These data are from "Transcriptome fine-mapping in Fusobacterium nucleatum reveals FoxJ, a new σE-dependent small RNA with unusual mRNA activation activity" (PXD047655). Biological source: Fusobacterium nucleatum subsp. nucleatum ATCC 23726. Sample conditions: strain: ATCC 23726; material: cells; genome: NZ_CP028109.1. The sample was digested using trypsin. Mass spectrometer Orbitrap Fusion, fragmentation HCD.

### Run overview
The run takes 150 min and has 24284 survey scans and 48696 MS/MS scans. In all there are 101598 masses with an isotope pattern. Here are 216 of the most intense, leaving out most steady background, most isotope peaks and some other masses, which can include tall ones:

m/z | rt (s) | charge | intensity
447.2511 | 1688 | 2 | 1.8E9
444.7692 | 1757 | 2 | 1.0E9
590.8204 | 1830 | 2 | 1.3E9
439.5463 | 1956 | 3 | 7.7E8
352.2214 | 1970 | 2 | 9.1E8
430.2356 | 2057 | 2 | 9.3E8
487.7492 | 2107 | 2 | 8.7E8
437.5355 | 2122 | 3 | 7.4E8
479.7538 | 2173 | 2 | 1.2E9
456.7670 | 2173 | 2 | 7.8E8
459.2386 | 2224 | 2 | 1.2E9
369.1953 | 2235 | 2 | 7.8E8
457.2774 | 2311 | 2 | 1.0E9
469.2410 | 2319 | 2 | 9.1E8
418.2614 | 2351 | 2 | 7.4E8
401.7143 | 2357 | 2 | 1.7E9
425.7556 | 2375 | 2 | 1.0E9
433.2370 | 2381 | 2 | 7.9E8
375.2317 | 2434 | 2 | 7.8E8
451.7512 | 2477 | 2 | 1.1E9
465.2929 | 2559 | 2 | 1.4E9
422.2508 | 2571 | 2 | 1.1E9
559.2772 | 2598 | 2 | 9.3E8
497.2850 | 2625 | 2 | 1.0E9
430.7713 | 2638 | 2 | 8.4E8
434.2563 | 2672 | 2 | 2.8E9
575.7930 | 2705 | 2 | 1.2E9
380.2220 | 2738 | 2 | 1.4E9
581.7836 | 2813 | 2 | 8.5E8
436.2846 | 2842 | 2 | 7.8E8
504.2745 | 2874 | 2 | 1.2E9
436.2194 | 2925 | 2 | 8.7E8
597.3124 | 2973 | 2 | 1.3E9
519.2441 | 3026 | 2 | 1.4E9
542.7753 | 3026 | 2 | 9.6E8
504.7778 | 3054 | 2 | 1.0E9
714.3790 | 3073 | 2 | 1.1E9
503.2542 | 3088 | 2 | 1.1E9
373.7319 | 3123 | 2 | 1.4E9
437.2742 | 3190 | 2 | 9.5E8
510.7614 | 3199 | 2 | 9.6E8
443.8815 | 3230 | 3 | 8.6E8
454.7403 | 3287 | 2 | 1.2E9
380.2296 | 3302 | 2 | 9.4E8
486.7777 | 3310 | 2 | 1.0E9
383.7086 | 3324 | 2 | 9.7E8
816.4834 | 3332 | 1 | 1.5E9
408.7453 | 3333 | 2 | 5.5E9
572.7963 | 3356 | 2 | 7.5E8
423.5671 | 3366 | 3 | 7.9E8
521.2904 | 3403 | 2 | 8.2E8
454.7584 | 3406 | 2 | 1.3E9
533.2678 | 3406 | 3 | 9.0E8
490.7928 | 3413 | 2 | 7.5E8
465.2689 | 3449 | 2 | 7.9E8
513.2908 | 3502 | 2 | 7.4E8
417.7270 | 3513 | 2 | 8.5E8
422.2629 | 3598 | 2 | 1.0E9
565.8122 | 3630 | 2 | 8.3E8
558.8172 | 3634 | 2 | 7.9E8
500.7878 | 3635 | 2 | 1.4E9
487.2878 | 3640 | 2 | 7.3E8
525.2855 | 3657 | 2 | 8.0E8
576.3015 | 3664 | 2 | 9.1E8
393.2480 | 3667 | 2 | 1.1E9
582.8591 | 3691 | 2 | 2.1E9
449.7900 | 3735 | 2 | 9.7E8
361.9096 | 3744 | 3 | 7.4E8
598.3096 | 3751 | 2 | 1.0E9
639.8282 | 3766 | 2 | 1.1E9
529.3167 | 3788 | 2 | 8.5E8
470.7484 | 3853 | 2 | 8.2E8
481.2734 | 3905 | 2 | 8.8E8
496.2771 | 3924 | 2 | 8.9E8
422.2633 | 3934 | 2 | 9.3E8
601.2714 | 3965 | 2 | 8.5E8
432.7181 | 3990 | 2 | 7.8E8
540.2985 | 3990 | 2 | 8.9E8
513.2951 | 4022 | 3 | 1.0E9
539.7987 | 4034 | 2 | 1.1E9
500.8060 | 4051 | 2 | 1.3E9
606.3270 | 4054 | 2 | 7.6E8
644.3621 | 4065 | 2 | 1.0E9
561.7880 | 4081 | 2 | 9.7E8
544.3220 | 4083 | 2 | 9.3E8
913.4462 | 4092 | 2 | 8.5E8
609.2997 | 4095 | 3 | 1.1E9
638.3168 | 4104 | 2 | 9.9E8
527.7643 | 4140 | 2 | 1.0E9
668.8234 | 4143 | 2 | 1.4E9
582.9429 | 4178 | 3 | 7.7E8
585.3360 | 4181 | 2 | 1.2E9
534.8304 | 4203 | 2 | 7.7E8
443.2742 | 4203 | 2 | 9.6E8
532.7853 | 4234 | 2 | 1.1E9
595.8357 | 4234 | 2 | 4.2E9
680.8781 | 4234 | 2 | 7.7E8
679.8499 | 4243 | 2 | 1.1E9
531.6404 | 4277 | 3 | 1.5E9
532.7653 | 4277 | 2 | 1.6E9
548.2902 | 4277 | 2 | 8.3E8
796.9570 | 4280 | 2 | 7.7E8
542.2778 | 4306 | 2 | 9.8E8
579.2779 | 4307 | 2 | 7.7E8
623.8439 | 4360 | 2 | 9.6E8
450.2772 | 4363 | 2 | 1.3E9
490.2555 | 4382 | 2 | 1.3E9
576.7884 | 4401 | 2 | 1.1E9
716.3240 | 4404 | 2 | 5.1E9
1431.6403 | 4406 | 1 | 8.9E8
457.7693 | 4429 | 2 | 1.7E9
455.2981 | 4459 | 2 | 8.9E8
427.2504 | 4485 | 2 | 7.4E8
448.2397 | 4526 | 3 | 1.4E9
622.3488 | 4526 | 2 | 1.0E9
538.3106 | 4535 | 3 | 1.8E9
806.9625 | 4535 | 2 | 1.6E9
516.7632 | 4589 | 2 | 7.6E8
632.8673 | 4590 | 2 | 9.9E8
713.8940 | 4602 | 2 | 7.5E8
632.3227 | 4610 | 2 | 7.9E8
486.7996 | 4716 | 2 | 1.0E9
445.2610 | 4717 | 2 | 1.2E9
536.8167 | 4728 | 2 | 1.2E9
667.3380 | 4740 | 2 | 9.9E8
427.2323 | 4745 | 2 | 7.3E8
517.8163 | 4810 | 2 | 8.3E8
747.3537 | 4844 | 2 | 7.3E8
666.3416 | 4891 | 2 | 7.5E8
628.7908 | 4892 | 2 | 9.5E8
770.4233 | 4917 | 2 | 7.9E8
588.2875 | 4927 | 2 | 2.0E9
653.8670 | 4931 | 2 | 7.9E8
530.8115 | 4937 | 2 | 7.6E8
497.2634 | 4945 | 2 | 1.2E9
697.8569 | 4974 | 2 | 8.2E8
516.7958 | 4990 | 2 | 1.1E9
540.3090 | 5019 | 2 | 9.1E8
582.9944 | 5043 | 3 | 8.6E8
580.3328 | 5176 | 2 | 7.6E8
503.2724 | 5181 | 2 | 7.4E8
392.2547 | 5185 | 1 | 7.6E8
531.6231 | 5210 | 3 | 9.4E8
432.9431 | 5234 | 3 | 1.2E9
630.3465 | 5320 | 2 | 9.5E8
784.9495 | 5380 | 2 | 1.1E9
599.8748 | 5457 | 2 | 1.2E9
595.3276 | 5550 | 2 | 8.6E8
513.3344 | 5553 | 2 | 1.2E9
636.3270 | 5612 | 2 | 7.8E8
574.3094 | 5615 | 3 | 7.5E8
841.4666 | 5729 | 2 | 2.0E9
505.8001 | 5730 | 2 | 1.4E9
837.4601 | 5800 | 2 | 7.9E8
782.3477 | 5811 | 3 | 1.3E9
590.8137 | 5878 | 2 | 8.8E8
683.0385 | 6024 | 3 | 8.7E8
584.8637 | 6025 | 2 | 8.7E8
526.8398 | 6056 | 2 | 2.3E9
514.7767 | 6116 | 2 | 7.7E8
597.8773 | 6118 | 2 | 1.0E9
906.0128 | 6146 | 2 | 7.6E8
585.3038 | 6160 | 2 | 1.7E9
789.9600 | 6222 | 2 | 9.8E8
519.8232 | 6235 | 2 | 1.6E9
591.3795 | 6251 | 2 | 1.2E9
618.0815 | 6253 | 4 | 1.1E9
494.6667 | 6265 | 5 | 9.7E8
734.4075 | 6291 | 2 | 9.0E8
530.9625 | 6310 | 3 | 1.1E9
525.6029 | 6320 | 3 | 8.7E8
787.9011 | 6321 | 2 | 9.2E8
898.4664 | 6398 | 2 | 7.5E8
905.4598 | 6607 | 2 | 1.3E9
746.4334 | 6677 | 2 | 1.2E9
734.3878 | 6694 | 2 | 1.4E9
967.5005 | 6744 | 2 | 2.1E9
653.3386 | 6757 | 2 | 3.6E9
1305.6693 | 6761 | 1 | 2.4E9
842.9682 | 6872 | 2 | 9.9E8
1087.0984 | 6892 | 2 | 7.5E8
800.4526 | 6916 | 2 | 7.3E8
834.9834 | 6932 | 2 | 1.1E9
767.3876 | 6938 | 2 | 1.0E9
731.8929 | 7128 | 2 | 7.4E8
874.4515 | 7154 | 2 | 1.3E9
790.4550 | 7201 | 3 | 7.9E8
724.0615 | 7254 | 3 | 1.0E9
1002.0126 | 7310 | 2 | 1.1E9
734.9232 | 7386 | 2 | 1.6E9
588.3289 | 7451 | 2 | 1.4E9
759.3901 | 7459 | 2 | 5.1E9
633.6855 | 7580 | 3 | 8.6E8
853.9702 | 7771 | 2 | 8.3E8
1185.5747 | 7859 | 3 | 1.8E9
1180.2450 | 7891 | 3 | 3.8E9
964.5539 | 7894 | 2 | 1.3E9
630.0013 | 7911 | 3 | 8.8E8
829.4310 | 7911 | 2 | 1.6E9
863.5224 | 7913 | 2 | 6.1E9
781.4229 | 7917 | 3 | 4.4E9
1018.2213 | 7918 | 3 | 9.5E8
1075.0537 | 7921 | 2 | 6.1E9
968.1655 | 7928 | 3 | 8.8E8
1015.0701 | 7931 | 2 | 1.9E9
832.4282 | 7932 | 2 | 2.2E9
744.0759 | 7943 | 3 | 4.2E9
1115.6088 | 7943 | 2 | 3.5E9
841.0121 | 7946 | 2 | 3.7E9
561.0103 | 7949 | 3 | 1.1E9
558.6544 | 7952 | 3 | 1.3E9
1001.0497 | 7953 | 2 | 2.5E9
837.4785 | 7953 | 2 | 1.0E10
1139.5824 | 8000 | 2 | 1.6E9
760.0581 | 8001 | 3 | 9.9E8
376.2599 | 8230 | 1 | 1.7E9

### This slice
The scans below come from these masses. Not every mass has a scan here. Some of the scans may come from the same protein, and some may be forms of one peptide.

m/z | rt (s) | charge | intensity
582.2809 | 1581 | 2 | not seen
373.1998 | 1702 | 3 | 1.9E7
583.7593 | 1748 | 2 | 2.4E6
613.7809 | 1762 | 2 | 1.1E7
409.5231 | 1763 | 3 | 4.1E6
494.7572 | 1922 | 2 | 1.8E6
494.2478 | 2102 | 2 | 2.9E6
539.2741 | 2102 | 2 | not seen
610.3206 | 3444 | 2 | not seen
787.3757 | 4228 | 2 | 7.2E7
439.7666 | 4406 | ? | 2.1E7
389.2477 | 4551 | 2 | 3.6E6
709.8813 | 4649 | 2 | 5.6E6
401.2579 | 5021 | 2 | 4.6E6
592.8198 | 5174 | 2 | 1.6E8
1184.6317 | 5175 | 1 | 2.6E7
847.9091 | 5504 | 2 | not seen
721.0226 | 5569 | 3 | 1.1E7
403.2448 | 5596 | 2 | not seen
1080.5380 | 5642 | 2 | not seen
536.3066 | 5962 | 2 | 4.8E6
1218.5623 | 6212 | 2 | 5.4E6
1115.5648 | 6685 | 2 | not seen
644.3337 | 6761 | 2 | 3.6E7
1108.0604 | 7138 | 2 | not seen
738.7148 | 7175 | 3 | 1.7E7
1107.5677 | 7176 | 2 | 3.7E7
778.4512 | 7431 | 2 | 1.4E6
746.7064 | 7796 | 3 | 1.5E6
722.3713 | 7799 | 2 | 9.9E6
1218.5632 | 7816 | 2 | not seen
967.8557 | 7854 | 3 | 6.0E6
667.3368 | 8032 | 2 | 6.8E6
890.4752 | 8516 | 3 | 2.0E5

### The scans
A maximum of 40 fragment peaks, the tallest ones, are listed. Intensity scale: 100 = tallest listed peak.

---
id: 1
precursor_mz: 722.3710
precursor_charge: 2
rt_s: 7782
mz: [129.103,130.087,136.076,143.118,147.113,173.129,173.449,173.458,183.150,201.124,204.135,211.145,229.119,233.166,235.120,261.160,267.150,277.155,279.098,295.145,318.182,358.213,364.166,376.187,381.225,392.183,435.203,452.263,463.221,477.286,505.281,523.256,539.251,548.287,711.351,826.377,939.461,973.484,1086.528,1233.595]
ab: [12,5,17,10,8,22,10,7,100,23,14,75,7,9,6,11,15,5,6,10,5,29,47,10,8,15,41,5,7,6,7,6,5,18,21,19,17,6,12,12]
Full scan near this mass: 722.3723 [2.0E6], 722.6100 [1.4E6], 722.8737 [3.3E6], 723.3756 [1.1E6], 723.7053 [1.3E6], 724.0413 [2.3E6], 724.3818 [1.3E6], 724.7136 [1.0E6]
Matched peaks: 129.103 y1-H2O; 130.087 y1-NH3; 136.076 imm(Y); 147.113 y1; 183.150 a2; 201.124 int. LD-CO; 204.135 y2; 211.145 b2; 229.119 int. LD; 233.166 int. LF-CO; 261.160 int. LF; 267.150 int. FF-CO; 277.155 int. YL; 279.098 int. DY; 295.145 int. FF; 358.213 b3; 364.166 y3; 376.187 int. FLD; 392.183 int. LDY; 435.203 y4; 463.221 int. DYLA; 477.286 a4; 505.281 b4; 523.256 int. FFLD; 539.251 int. FLDY; 548.287 y5; 711.351 y6; 826.377 y7; 939.461 y8; 1086.528 y9; 1233.595 y10
Match: PLFFLDYLAC[+57.0215]GK, 90%; or PLFFLDYIAC[+57.0215]GK, 5%
I/L variants: identical fragment masses.

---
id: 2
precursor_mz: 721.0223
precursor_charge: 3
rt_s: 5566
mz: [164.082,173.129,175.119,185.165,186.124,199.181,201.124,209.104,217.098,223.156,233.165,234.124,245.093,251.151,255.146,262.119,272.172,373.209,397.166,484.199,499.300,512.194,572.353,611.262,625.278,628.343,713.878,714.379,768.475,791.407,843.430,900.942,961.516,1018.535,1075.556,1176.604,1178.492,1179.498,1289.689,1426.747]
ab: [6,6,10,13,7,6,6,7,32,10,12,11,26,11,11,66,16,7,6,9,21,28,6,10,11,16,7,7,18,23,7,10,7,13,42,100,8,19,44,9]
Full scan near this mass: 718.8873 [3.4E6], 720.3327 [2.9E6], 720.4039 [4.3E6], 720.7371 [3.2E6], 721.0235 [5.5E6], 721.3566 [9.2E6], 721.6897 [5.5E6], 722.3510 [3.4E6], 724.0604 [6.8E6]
Matched peaks: 175.119 y1; 209.104 int. AH; 223.156 int. HI-CO; 234.124 a2; 245.093 b2-NH3; 251.151 int. HI; 255.146 y2-NH3; 262.119 b2; 272.172 y2; 397.166 int. GMAH; 499.300 y4; 628.343 y5; 713.878 y13 2+; 714.379 y13 2+ M+1; 791.407 y6; 843.430 y16 2+; 900.942 y17 2+; 961.516 y8; 1018.535 y9; 1075.556 y10; 1176.604 y11; 1289.689 y12; 1426.747 y13
Match: FNVN[+0.9840]GMAHITGGGLYENLPR, 90%

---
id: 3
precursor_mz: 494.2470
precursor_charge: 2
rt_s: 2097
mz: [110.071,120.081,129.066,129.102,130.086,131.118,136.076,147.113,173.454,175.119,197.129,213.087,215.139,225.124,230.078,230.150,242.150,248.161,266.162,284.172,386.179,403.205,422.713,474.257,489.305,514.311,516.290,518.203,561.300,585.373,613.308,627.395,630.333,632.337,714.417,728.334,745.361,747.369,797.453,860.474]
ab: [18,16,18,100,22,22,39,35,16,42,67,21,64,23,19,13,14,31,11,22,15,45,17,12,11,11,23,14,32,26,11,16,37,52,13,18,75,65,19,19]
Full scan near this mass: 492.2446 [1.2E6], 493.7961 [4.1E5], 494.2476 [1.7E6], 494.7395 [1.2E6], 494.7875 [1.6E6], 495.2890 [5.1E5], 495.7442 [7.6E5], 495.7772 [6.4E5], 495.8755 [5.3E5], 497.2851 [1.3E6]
Matched peaks: 175.119 y1; 215.139 a2; 225.124 b2-H2O; 386.179 y3-NH3; 403.205 y3; 516.290 y4; 613.308 y5-NH3; 630.333 y5; 728.334 y6-NH3; 745.361 y6
Match: EIDNINNR, 98%

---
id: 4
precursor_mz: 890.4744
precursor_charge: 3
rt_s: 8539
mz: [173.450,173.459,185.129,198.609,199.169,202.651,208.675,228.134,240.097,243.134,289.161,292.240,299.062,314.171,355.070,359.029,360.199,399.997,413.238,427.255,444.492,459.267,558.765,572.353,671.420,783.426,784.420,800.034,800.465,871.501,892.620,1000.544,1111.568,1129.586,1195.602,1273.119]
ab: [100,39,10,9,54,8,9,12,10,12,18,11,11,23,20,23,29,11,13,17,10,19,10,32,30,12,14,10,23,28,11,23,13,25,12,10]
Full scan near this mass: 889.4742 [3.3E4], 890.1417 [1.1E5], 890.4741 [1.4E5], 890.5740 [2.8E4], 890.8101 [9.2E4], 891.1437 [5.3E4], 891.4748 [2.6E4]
Matched peaks: nothing assigned
Match: no peptide assigned

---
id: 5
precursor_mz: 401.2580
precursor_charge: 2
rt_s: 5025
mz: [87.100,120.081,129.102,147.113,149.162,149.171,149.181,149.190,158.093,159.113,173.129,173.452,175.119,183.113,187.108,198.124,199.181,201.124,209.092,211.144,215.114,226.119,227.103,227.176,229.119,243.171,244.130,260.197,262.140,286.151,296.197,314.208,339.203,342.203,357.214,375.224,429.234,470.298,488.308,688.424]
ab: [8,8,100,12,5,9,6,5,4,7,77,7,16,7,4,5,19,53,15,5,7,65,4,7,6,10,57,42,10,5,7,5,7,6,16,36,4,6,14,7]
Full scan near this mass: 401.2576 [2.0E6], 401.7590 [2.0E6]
Matched peaks: 173.129 a2; 183.113 b2-H2O; 199.181 int. II-CO; 201.124 b2; 227.176 int. II; 229.119 int. ID; 243.171 y2-NH3; 244.130 int. DK; 260.197 y2; 296.197 b3-H2O; 314.208 b3; 342.203 int. IID; 357.214 y3-H2O; 375.224 y3; 429.234 int. SIID; 470.298 y4-H2O; 488.308 y4; 688.424 y6
Match: LSIIDKL, 90%

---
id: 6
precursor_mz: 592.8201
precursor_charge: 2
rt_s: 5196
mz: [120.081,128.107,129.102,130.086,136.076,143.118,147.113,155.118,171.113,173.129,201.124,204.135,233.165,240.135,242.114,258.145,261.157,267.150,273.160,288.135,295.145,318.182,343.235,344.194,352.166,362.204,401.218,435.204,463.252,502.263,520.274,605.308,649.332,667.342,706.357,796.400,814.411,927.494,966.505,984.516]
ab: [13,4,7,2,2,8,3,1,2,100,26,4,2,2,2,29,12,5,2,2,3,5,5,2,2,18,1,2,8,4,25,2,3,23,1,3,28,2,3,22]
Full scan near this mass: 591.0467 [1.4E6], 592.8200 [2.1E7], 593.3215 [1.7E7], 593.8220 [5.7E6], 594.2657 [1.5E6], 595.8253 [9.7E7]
Matched peaks: 120.081 imm(F); 129.102 y1-H2O; 130.086 y1-NH3; 143.118 int. GI-CO; 147.113 y1; 171.113 int. GI; 173.129 a2; 201.124 b2; 204.135 y2; 240.135 b3-H2O; 258.145 b3; 261.157 y3; 267.150 int. FF-CO; 295.145 int. FF; 318.182 int. GIF; 344.194 y4-H2O; 352.166 int. FFG; 362.204 y4; 463.252 y5; 502.263 y6-H2O; 520.274 y6; 649.332 y7-H2O; 667.342 y7; 796.400 y8-H2O; 814.411 y8; 927.494 y9; 966.505 y10-H2O; 984.516 y10
Match: TVGIFFGTTGGK, 99%

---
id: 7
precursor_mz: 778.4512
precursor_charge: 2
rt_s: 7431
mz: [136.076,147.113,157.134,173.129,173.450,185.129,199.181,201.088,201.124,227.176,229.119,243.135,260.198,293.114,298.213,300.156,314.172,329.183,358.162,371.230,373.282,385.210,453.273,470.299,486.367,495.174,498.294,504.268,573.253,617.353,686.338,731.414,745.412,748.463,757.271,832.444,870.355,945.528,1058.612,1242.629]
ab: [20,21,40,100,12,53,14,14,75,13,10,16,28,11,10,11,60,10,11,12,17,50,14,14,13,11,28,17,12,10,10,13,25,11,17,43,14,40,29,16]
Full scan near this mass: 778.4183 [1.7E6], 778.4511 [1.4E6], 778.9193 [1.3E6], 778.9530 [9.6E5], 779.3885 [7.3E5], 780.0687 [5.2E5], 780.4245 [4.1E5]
Matched peaks: 147.113 y1; 157.134 a2; 185.129 b2; 199.181 int. LI-CO; 201.088 int. EA; 227.176 int. LI; 229.119 int. LD; 243.135 int. LE; 260.198 y2; 298.213 int. ALI; 300.156 int. ALD; 314.172 b3; 329.183 int. LSGA; 358.162 int. LDE; 371.230 y3-H2O; 385.210 b4; 470.299 a5; 498.294 b5; 504.268 y4; 617.353 y5; 745.412 y7; 832.444 y8; 945.528 y9; 1058.612 y10
Match: ALEALILSGALDEIK, 99%
Likely interfering peptide: SLISDYEFDILLK/2 at m/z 778.42, with 201.124 b2; 373.282 y3; 486.367 y4; 748.463 y6; 1242.629 y10

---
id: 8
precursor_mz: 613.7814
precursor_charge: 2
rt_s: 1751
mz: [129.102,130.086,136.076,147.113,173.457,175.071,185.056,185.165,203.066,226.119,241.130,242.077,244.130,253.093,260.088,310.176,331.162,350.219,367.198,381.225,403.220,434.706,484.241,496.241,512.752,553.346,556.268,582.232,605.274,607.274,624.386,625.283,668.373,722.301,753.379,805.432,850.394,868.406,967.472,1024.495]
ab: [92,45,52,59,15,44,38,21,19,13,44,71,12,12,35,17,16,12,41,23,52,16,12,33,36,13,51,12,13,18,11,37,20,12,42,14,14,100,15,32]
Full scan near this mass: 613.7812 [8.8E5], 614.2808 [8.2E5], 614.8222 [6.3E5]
Matched peaks: 129.102 y1-H2O; 130.086 y1-NH3; 136.076 imm(Y); 147.113 y1; 175.071 a2; 185.056 b2-H2O; 203.066 b2; 242.077 b3-H2O; 244.130 int. DK; 260.088 b3; 310.176 y2; 367.198 y3; 434.706 y7 2+; 484.241 y8 2+; 496.241 y4; 512.752 y9 2+; 556.268 y10 2+; 607.274 y5-H2O; 625.283 y5; 753.379 y6; 850.394 y7-H2O; 868.406 y7; 967.472 y8; 1024.495 y9
Match: DSGVDKEEGYK, 99%

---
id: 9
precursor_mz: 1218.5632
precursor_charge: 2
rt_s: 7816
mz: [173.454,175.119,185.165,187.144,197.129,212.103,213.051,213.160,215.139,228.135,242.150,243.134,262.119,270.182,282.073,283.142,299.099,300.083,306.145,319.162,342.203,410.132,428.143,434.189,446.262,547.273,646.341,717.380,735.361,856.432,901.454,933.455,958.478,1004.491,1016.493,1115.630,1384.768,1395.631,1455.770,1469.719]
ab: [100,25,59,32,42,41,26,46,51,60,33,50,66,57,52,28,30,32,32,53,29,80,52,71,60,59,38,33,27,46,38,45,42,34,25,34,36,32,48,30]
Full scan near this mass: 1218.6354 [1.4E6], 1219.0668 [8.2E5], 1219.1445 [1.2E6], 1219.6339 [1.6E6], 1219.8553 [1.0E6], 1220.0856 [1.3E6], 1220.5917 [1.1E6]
Matched peaks: 185.165 a2; 213.160 b2; 270.182 b3; 306.145 int. GFT; 319.162 y3; 434.189 y4; 547.273 y5; 646.341 y6; 717.380 y7; 933.455 y9; 1004.491 y10; 1395.631 y13
Match: IVGFTSTDGYDFEASEAVIDGDK, 90%

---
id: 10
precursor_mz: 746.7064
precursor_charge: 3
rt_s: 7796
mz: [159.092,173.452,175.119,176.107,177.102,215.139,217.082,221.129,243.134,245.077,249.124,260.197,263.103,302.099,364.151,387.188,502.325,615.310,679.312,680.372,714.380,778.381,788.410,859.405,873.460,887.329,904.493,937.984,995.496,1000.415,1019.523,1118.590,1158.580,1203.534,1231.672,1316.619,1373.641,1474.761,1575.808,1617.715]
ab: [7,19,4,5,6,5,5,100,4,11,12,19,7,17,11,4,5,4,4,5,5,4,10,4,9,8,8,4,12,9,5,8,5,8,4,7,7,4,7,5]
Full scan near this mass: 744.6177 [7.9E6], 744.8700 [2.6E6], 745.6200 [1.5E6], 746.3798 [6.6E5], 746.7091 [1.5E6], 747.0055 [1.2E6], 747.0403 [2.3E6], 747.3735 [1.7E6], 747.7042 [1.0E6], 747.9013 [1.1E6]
Matched peaks: 215.139 int. IT; 217.082 int. TD; 221.129 a2; 243.134 int. EI; 245.077 int. DE; 249.124 b2; 260.197 y2; 263.103 int. FD; 302.099 int. DEG; 364.151 b3; 387.188 int. GITD; 502.325 y4; 680.372 y11 2+; 788.410 y13 2+; 873.460 y15 2+; 904.493 y7; 937.984 y16 2+; 995.496 y17 2+; 1019.523 y8; 1118.590 y9; 1231.672 y10; 1474.761 y12; 1575.808 y13
Match: TFDEGITDQIVDRMDEILK, 99%

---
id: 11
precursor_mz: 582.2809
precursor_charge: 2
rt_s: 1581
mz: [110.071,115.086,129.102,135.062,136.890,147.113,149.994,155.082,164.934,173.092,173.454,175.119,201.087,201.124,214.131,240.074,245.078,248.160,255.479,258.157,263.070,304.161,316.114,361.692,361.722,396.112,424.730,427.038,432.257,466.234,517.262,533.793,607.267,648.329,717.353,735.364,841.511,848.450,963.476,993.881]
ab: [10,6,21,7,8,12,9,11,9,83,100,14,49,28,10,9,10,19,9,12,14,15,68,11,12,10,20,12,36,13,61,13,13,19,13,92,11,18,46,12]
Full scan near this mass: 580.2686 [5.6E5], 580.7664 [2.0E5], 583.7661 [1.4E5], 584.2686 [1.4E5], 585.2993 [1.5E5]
Matched peaks: 129.102 y1-H2O; 147.113 y1; 173.092 a2; 201.087 b2; 201.124 int. LS; 245.078 int. ED; 316.114 b3; 424.730 y7 2+; 432.257 y3; 648.329 y5; 717.353 y6-H2O; 735.364 y6; 848.450 y7; 963.476 y8
Match: AEDLSTDREK, 99%

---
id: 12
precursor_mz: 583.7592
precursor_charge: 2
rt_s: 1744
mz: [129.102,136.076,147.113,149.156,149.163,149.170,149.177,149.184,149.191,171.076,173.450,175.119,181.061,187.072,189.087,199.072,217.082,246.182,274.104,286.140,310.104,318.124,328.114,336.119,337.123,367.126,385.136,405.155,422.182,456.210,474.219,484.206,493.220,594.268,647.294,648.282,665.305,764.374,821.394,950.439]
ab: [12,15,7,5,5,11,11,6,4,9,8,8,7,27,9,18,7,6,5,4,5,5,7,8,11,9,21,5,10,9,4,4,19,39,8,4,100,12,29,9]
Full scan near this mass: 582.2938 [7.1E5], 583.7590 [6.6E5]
Matched peaks: 175.119 y1; 187.072 int. EG; 189.087 a2; 199.072 b2-H2O; 217.082 b2; 274.104 int. SEG; 286.140 int. EGV; 328.114 b3-H2O; 385.136 b4-H2O; 405.155 y3-NH3; 422.182 y3; 484.206 b5-H2O; 493.220 y4; 594.268 y5; 647.294 y6-H2O; 648.282 y6-NH3; 665.305 y6; 764.374 y7; 821.394 y8; 950.439 y9
Match: ESEGVATASC[+57.0215]R, 99%

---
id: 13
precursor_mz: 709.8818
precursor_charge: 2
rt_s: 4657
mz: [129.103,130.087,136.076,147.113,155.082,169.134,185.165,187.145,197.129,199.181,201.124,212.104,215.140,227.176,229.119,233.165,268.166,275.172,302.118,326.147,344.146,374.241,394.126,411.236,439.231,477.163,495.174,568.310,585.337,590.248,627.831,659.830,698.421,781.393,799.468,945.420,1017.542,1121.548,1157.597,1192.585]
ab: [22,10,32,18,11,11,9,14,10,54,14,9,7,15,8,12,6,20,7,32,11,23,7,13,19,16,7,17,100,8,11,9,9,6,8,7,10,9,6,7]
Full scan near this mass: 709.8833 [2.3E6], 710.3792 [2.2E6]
Matched peaks: 129.103 y1-H2O; 130.087 y1-NH3; 136.076 imm(Y); 147.113 y1; 187.145 int. TI-CO; 197.129 int. TI-H2O; 199.181 a2; 201.124 int. ID-CO; 212.104 int. PN; 215.140 int. TI; 227.176 b2; 229.119 int. ID; 326.147 int. PNN; 344.146 int. IDD; 374.241 y3; 394.126 int. DDY; 439.231 int. IPNN; 495.174 int. DDYT; 568.310 y5-NH3; 585.337 y5; 698.421 y6; 799.468 y7; 1192.585 y10
Match: IIDDYTIPNNIK, 99%

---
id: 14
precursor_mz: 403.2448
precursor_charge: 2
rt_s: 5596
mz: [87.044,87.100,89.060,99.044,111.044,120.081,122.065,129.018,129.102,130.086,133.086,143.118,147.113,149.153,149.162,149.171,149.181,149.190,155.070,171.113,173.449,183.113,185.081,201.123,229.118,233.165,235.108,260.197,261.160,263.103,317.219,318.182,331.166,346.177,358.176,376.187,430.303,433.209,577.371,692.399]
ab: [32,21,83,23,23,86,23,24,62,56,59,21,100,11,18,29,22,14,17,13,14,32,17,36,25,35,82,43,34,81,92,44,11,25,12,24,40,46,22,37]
Matched peaks: 120.081 imm(F); 129.102 y1-H2O; 130.086 y1-NH3; 147.113 y1; 201.123 a2; 229.118 b2; 260.197 y2; 317.219 y3; 318.182 int. FLG; 358.176 b3-H2O; 376.187 b3; 430.303 y4; 433.209 int. DFLG; 577.371 y5; 692.399 y6
Match: IDFLGLK, 99%

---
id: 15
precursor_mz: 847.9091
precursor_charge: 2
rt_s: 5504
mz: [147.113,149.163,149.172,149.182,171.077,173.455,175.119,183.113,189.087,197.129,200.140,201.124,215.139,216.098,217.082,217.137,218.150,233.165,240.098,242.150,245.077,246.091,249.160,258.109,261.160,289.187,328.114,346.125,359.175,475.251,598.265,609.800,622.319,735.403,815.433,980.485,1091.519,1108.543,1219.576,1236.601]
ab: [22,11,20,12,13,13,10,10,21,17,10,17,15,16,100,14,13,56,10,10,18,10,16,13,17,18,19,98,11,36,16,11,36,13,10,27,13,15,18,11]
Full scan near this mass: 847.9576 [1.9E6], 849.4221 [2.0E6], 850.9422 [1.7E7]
Matched peaks: 147.113 y1; 189.087 a2; 200.140 y2-H2O; 201.124 y2-NH3; 217.082 b2; 218.150 y2; 233.165 int. LF-CO; 240.098 int. GEA-H2O; 242.150 int. IQ; 245.077 int. DE; 246.091 int. MN; 258.109 int. GEA; 261.160 int. LF; 289.187 y3; 328.114 b3-H2O; 346.125 b3; 359.175 int. MNL; 475.251 y5; 609.800 y11-H2O 2+; 622.319 y6; 735.403 y7; 980.485 y9; 1091.519 y10-NH3; 1108.543 y10; 1219.576 y11-NH3; 1236.601 y11
Match: TDEIQQMNLFGEAAK, 99%

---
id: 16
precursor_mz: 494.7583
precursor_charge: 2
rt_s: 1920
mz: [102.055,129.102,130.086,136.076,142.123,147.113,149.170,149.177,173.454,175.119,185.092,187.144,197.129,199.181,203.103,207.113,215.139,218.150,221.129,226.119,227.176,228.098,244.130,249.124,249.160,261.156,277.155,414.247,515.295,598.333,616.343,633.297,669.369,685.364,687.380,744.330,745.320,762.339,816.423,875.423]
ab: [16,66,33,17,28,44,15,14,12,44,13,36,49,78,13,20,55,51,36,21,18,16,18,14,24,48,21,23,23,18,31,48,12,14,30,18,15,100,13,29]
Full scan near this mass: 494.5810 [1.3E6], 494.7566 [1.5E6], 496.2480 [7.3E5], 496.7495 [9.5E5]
Matched peaks: 102.055 imm(E); 175.119 y1; 199.181 a2; 227.176 b2; 633.297 y5; 744.330 y6-H2O; 745.320 y6-NH3; 762.339 y6; 875.423 y7
Match: LLENNTER, 99%

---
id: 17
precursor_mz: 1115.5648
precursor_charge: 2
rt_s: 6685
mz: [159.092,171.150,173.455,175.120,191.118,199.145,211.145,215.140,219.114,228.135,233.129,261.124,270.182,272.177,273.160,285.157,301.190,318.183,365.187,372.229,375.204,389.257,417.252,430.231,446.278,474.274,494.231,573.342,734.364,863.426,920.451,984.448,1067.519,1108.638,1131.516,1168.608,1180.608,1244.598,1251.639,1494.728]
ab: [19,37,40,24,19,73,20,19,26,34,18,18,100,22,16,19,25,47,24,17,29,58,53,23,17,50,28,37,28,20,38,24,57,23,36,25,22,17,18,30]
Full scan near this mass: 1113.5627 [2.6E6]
Matched peaks: 171.150 a2; 199.145 b2; 270.182 b3; 301.190 y3-CH4SO; 318.183 int. VAF; 365.187 y3; 375.204 int. AFVG; 389.257 a4; 417.252 b4; 430.231 y4-CH4SO; 494.231 y4; 573.342 b6; 863.426 y8-CH4SO; 920.451 y9-CH4SO; 984.448 y9; 1067.519 y10-CH4SO; 1131.516 y10; 1180.608 y11-CH4SO; 1244.598 y11; 1251.639 y12-CH4SO; 1494.728 y15-CH4SO
Match: VVAFVGVGDAAIFGGNYVEAM[+15.9949]K, 90%

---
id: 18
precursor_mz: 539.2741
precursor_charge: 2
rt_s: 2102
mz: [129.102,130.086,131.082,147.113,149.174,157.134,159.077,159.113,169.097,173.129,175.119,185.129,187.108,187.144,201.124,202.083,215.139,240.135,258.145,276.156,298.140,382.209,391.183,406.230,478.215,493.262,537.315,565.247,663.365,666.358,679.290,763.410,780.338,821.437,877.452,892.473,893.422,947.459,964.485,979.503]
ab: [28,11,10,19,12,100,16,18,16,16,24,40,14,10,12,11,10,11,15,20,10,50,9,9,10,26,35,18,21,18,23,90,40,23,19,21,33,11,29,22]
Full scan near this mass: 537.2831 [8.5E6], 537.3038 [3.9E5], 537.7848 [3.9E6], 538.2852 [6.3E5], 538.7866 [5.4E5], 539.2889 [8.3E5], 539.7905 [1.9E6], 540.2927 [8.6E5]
Matched peaks: 129.102 y1-H2O; 130.086 y1-NH3; 147.113 y1; 157.134 a2; 185.129 b2; 258.145 y2-H2O; 276.156 y2; 391.183 y3; 478.215 y4; 565.247 y5; 679.290 y6; 780.338 y7; 893.422 y8
Match: AILTNSSDEK, 99%
Likely interfering peptide: ISNPEAYKR/2 at m/z 539.29, with 175.119 y1; 201.124 b2; 537.315 y4; 666.358 y5; 763.410 y6; 877.452 y7; 964.485 y8

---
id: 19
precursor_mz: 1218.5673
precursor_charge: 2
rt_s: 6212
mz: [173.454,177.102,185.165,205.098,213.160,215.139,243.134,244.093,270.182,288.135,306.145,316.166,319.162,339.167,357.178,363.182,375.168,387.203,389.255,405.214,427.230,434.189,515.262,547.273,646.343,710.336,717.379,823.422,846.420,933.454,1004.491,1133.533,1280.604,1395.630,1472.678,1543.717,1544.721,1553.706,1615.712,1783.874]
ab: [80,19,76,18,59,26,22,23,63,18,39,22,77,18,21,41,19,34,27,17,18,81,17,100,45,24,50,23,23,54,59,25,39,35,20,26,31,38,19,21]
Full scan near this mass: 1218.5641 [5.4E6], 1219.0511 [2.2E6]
Same precursor as scan 9, but 27 min earlier. Shared peaks include that scan's y3, y4, y5, y6, y7, y9, y10 and y13.
Matched peaks: 177.102 int. GF-CO; 185.165 a2; 205.098 int. GF; 213.160 b2; 270.182 b3; 288.135 int. GFT-H2O; 306.145 int. GFT; 319.162 y3; 405.214 int. VGFT; 434.189 y4; 547.273 y5; 646.343 y6; 717.379 y7; 846.420 y8; 933.454 y9; 1004.491 y10; 1133.533 y11; 1280.604 y12; 1395.630 y13; 1615.712 y15
Match: IVGFTSTDGYDFEASEAVIDGDK, 90%

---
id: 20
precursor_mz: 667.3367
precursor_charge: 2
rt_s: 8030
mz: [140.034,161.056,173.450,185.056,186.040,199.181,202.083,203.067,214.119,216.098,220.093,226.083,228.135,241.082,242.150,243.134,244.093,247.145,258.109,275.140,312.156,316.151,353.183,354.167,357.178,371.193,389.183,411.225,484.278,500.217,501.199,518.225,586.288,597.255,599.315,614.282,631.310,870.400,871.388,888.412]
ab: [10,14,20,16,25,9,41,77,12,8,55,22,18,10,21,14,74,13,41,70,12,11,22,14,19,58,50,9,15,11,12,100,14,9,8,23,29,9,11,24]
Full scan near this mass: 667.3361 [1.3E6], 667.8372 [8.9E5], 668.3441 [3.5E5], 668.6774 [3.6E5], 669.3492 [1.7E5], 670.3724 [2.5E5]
Matched peaks: nothing assigned
Match: no peptide assigned

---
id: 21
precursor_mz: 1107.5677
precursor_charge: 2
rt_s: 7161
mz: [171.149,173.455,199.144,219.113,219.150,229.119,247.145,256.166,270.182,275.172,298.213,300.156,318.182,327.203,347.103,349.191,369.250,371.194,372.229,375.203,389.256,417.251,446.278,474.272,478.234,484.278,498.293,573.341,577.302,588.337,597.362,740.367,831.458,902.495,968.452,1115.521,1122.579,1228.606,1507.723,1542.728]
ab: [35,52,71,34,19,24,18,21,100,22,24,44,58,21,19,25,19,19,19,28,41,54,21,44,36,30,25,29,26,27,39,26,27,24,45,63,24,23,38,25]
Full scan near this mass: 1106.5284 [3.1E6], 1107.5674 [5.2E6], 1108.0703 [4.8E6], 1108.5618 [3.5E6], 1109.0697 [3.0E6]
Against scan 17, the neutral mass is about 15.99 Da lighter. Recurring here: scan 17's b2, b3, b4 and b6. Shifted by that mass: that scan's y3 to 349.191, y4 to 478.234, y9 to 968.452, y10 to 1115.521, y11 to 1228.606.
Matched peaks: 171.149 a2; 199.144 b2; 219.113 int. AF; 219.150 int. FV-CO; 229.119 int. VE; 247.145 int. FV; 256.166 int. VGV; 270.182 b3; 300.156 int. VEA; 318.182 int. VAF; 349.191 y3; 371.194 int. DAAI; 375.203 int. AFVG; 389.256 a4; 417.251 b4; 478.234 y4; 573.341 b6; 577.302 y5; 740.367 y6; 968.452 y9; 1115.521 y10; 1228.606 y11; 1542.728 y15
Match: VVAFVGVGDAAIFGGNYVEAMK, 99%

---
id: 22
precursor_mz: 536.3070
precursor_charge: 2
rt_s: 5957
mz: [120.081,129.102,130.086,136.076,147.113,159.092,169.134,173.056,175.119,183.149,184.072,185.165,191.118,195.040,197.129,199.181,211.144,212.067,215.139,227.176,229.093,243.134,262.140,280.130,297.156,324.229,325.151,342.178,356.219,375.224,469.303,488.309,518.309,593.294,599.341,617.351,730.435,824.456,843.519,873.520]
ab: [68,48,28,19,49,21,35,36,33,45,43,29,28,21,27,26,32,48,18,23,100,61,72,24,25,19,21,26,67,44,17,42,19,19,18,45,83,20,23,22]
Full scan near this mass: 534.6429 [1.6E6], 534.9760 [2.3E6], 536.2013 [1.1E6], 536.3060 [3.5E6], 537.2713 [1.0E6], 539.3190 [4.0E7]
Matched peaks: 129.102 y1-H2O; 130.086 y1-NH3; 147.113 y1; 199.181 int. IL-CO; 212.067 b2-NH3; 215.139 int. LE-CO; 227.176 int. IL; 229.093 b2; 243.134 int. LE; 262.140 y2; 325.151 b3-NH3; 342.178 b3; 356.219 int. ILE; 375.224 y3; 469.303 int. ILEL; 488.309 y4; 599.341 y5-H2O; 617.351 y5; 730.435 y6; 843.519 y7
Match: NNILELIDK, 99%

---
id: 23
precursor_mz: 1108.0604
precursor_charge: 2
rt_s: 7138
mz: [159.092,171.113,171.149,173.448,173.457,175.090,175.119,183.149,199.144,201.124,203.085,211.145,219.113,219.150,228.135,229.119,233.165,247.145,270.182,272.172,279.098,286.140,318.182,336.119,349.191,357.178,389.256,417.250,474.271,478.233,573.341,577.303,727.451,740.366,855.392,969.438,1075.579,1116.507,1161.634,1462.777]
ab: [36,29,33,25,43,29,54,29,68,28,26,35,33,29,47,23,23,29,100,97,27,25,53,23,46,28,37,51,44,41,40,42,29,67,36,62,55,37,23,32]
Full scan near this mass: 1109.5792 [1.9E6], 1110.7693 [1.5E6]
Compared with scan 21, this peptide measures about 0.99 Da heavier. Recurring here: scan 21's b2, b3, b4, b6, y3, y4, y5 and y6. Shifted by that mass: that scan's y9 to 969.438, y10 to 1116.507.
Matched peaks: 171.149 a2; 199.144 b2; 270.182 b3; 318.182 int. VAF; 336.119 int. GN[+0.9840]Y; 349.191 y3; 389.256 a4; 417.250 b4; 478.233 y4; 573.341 b6; 577.303 y5; 740.366 y6; 855.392 y7; 969.438 y9; 1116.507 y10
Match: VVAFVGVGDAAIFGGN[+0.9840]YVEAMK, 95%

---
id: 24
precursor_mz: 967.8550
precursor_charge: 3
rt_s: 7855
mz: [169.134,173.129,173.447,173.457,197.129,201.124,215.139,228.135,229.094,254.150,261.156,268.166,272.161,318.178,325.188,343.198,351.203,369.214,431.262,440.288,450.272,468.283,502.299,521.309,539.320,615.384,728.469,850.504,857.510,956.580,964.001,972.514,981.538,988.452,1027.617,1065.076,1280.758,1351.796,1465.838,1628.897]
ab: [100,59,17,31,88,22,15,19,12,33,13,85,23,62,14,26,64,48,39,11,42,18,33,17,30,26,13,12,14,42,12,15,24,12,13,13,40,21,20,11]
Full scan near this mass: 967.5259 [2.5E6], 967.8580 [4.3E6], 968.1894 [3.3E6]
Matched peaks: nothing assigned
Match: unknown

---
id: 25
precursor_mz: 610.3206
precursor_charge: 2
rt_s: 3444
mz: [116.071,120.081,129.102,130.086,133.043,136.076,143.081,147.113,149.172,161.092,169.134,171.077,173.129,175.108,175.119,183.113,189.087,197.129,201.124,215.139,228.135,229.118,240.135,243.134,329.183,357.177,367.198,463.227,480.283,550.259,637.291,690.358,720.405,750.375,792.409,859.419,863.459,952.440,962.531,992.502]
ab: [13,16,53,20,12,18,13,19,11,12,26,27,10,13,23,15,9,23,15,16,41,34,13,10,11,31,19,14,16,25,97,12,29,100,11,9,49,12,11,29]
Matched peaks: 173.129 int. LS-CO; 175.119 y1; 183.113 int. LS-H2O; 201.124 int. LS; 215.139 int. EI-CO; 228.135 b3; 229.118 int. VE; 243.134 int. EI; 329.183 a4; 357.177 b4; 463.227 y4; 550.259 y5; 637.291 y6; 750.375 y7; 863.459 y8; 992.502 y9
Match: GAVEILSSSNSR, 99%

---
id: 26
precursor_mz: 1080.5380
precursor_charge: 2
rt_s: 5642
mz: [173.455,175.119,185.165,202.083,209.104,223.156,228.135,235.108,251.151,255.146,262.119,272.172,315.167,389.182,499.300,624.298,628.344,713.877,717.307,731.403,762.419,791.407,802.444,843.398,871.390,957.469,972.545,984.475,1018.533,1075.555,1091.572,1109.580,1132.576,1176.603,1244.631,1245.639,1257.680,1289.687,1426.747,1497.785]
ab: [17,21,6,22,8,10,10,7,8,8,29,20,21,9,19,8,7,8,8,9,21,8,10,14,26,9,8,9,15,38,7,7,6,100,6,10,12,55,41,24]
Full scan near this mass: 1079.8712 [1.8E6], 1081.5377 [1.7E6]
Against scan 2, the neutral mass is about 0.98 Da lighter. Shared peaks include scan 2's y5, y6, y9, y10, y11, y12, y13 and y13 2+.
Matched peaks: 175.119 y1; 209.104 int. AH; 223.156 int. HI-CO; 228.135 int. NL; 251.151 int. HI; 255.146 y2-NH3; 262.119 b2; 272.172 y2; 499.300 y4; 628.344 y5; 713.877 y13 2+; 717.307 b7-NH3; 791.407 y6; 843.398 a8; 871.390 b8; 984.475 b9; 1018.533 y9; 1075.555 y10; 1176.603 y11; 1289.687 y12; 1426.747 y13; 1497.785 y14
Match: FNVNGMAHITGGGLYENLPR, 99%

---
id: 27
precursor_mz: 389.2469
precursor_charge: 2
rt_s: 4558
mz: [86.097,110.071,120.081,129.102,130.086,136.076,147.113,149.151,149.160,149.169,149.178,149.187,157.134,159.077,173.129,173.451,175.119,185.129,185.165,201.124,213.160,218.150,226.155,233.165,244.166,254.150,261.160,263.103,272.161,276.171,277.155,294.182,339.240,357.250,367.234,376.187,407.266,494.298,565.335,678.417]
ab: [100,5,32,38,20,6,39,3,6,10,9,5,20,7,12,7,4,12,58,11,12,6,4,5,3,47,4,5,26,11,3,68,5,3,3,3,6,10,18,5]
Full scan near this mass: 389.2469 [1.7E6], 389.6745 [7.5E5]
Matched peaks: 86.097 imm(L/I); 120.081 imm(F); 129.102 y1-H2O; 130.086 y1-NH3; 147.113 y1; 157.134 int. LA-CO; 159.077 int. AS; 173.129 int. SI-CO; 185.129 int. LA; 185.165 a2; 201.124 int. SI; 213.160 b2; 233.165 int. IF-CO; 254.150 int. LAS-H2O; 261.160 int. IF; 272.161 int. LAS; 276.171 y2-H2O; 277.155 y2-NH3; 294.182 y2; 407.266 y3; 494.298 y4; 565.335 y5; 678.417 y6
Match: VLASIFK, 99%

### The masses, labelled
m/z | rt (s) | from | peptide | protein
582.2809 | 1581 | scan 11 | AEDLSTDREK | Rad50/SbcC-type AAA domain-containing protein (D5RDD6)
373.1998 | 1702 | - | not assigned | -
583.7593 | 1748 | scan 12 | ESEGVATASC[+57.0215]R | recJ
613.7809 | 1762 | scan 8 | DSGVDKEEGYK | purM
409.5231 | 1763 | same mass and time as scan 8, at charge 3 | DSGVDKEEGYK | purM
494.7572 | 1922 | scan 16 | LLENNTER | recJ
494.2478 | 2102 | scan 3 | EIDNINNR | Rad50/SbcC-type AAA domain-containing protein (D5RDD6)
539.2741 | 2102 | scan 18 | AILTNSSDEK | dnaE
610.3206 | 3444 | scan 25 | GAVEILSSSNSR | Rad50/SbcC-type AAA domain-containing protein (D5RDD6)
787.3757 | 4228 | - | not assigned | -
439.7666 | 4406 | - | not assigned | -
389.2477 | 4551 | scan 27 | VLASIFK | recJ
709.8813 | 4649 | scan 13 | IIDDYTIPNNIK | recJ
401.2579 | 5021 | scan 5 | LSIIDKL | recJ
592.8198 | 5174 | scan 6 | TVGIFFGTTGGK | Flavodoxin (D5RBI5)
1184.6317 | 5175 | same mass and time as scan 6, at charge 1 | TVGIFFGTTGGK | Flavodoxin (D5RBI5)
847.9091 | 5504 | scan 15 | TDEIQQMNLFGEAAK | dnaE
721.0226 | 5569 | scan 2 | FNVN[+0.9840]GMAHITGGGLYENLPR | purM
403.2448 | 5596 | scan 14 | IDFLGLK | dnaE
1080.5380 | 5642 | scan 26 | FNVNGMAHITGGGLYENLPR | purM
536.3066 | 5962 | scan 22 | NNILELIDK | recJ
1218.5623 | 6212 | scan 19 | IVGFTSTDGYDFEASEAVIDGDK | Flavodoxin (D5RBI5)
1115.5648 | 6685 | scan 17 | VVAFVGVGDAAIFGGNYVEAM[+15.9949]K | Flavodoxin (D5RBI5)
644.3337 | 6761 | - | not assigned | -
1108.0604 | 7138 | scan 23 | VVAFVGVGDAAIFGGN[+0.9840]YVEAMK | Flavodoxin (D5RBI5)
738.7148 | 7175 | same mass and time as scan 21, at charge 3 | VVAFVGVGDAAIFGGNYVEAMK | Flavodoxin (D5RBI5)
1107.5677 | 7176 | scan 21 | VVAFVGVGDAAIFGGNYVEAMK | Flavodoxin (D5RBI5)
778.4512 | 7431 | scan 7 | ALEALILSGALDEIK | dnaE
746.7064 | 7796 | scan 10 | TFDEGITDQIVDRMDEILK | Amidohydrolase (D5RAJ9)
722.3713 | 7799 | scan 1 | PLFFLDYLAC[+57.0215]GK | purM
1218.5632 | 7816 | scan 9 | IVGFTSTDGYDFEASEAVIDGDK | Flavodoxin (D5RBI5)
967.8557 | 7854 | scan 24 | not assigned | -
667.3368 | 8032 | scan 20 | not assigned | -
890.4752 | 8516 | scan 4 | not assigned | -

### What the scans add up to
- Scans 1, 2, 8 and 26: 3 peptides of Phosphoribosylformylglycinamidine cyclo-ligase (purM, D5RA28). These scans cover residues 7-17, 97-108 and 236-255 of its 339 residues.
- Scans 3, 11 and 25: 3 peptides of Rad50/SbcC-type AAA domain-containing protein (HMPREF0397_1221, D5RDD6). These scans cover residues 205-216, 367-374 and 459-468 of its 534 residues.
- Scans 5, 12, 13, 16, 22 and 27: 6 peptides of Single-stranded-DNA-specific exonuclease RecJ (recJ, D5RBX5). These scans cover residues 305-318, 378-388, 698-704, 784-795 and 822-830 of its 844 residues.
- Scans 6, 9, 17, 19, 21 and 23: 3 peptides of Flavodoxin (HMPREF0397_0570, D5RBI5). These scans cover residues 3-14, 79-100 and 113-135 of its 167 residues.
- Scans 7, 14, 15 and 18: 4 peptides of DNA-directed DNA polymerase (dnaE, A0AAX3MCU4). These scans cover residues 139-148, 545-551, 859-873 and 896-910 of its 1133 residues.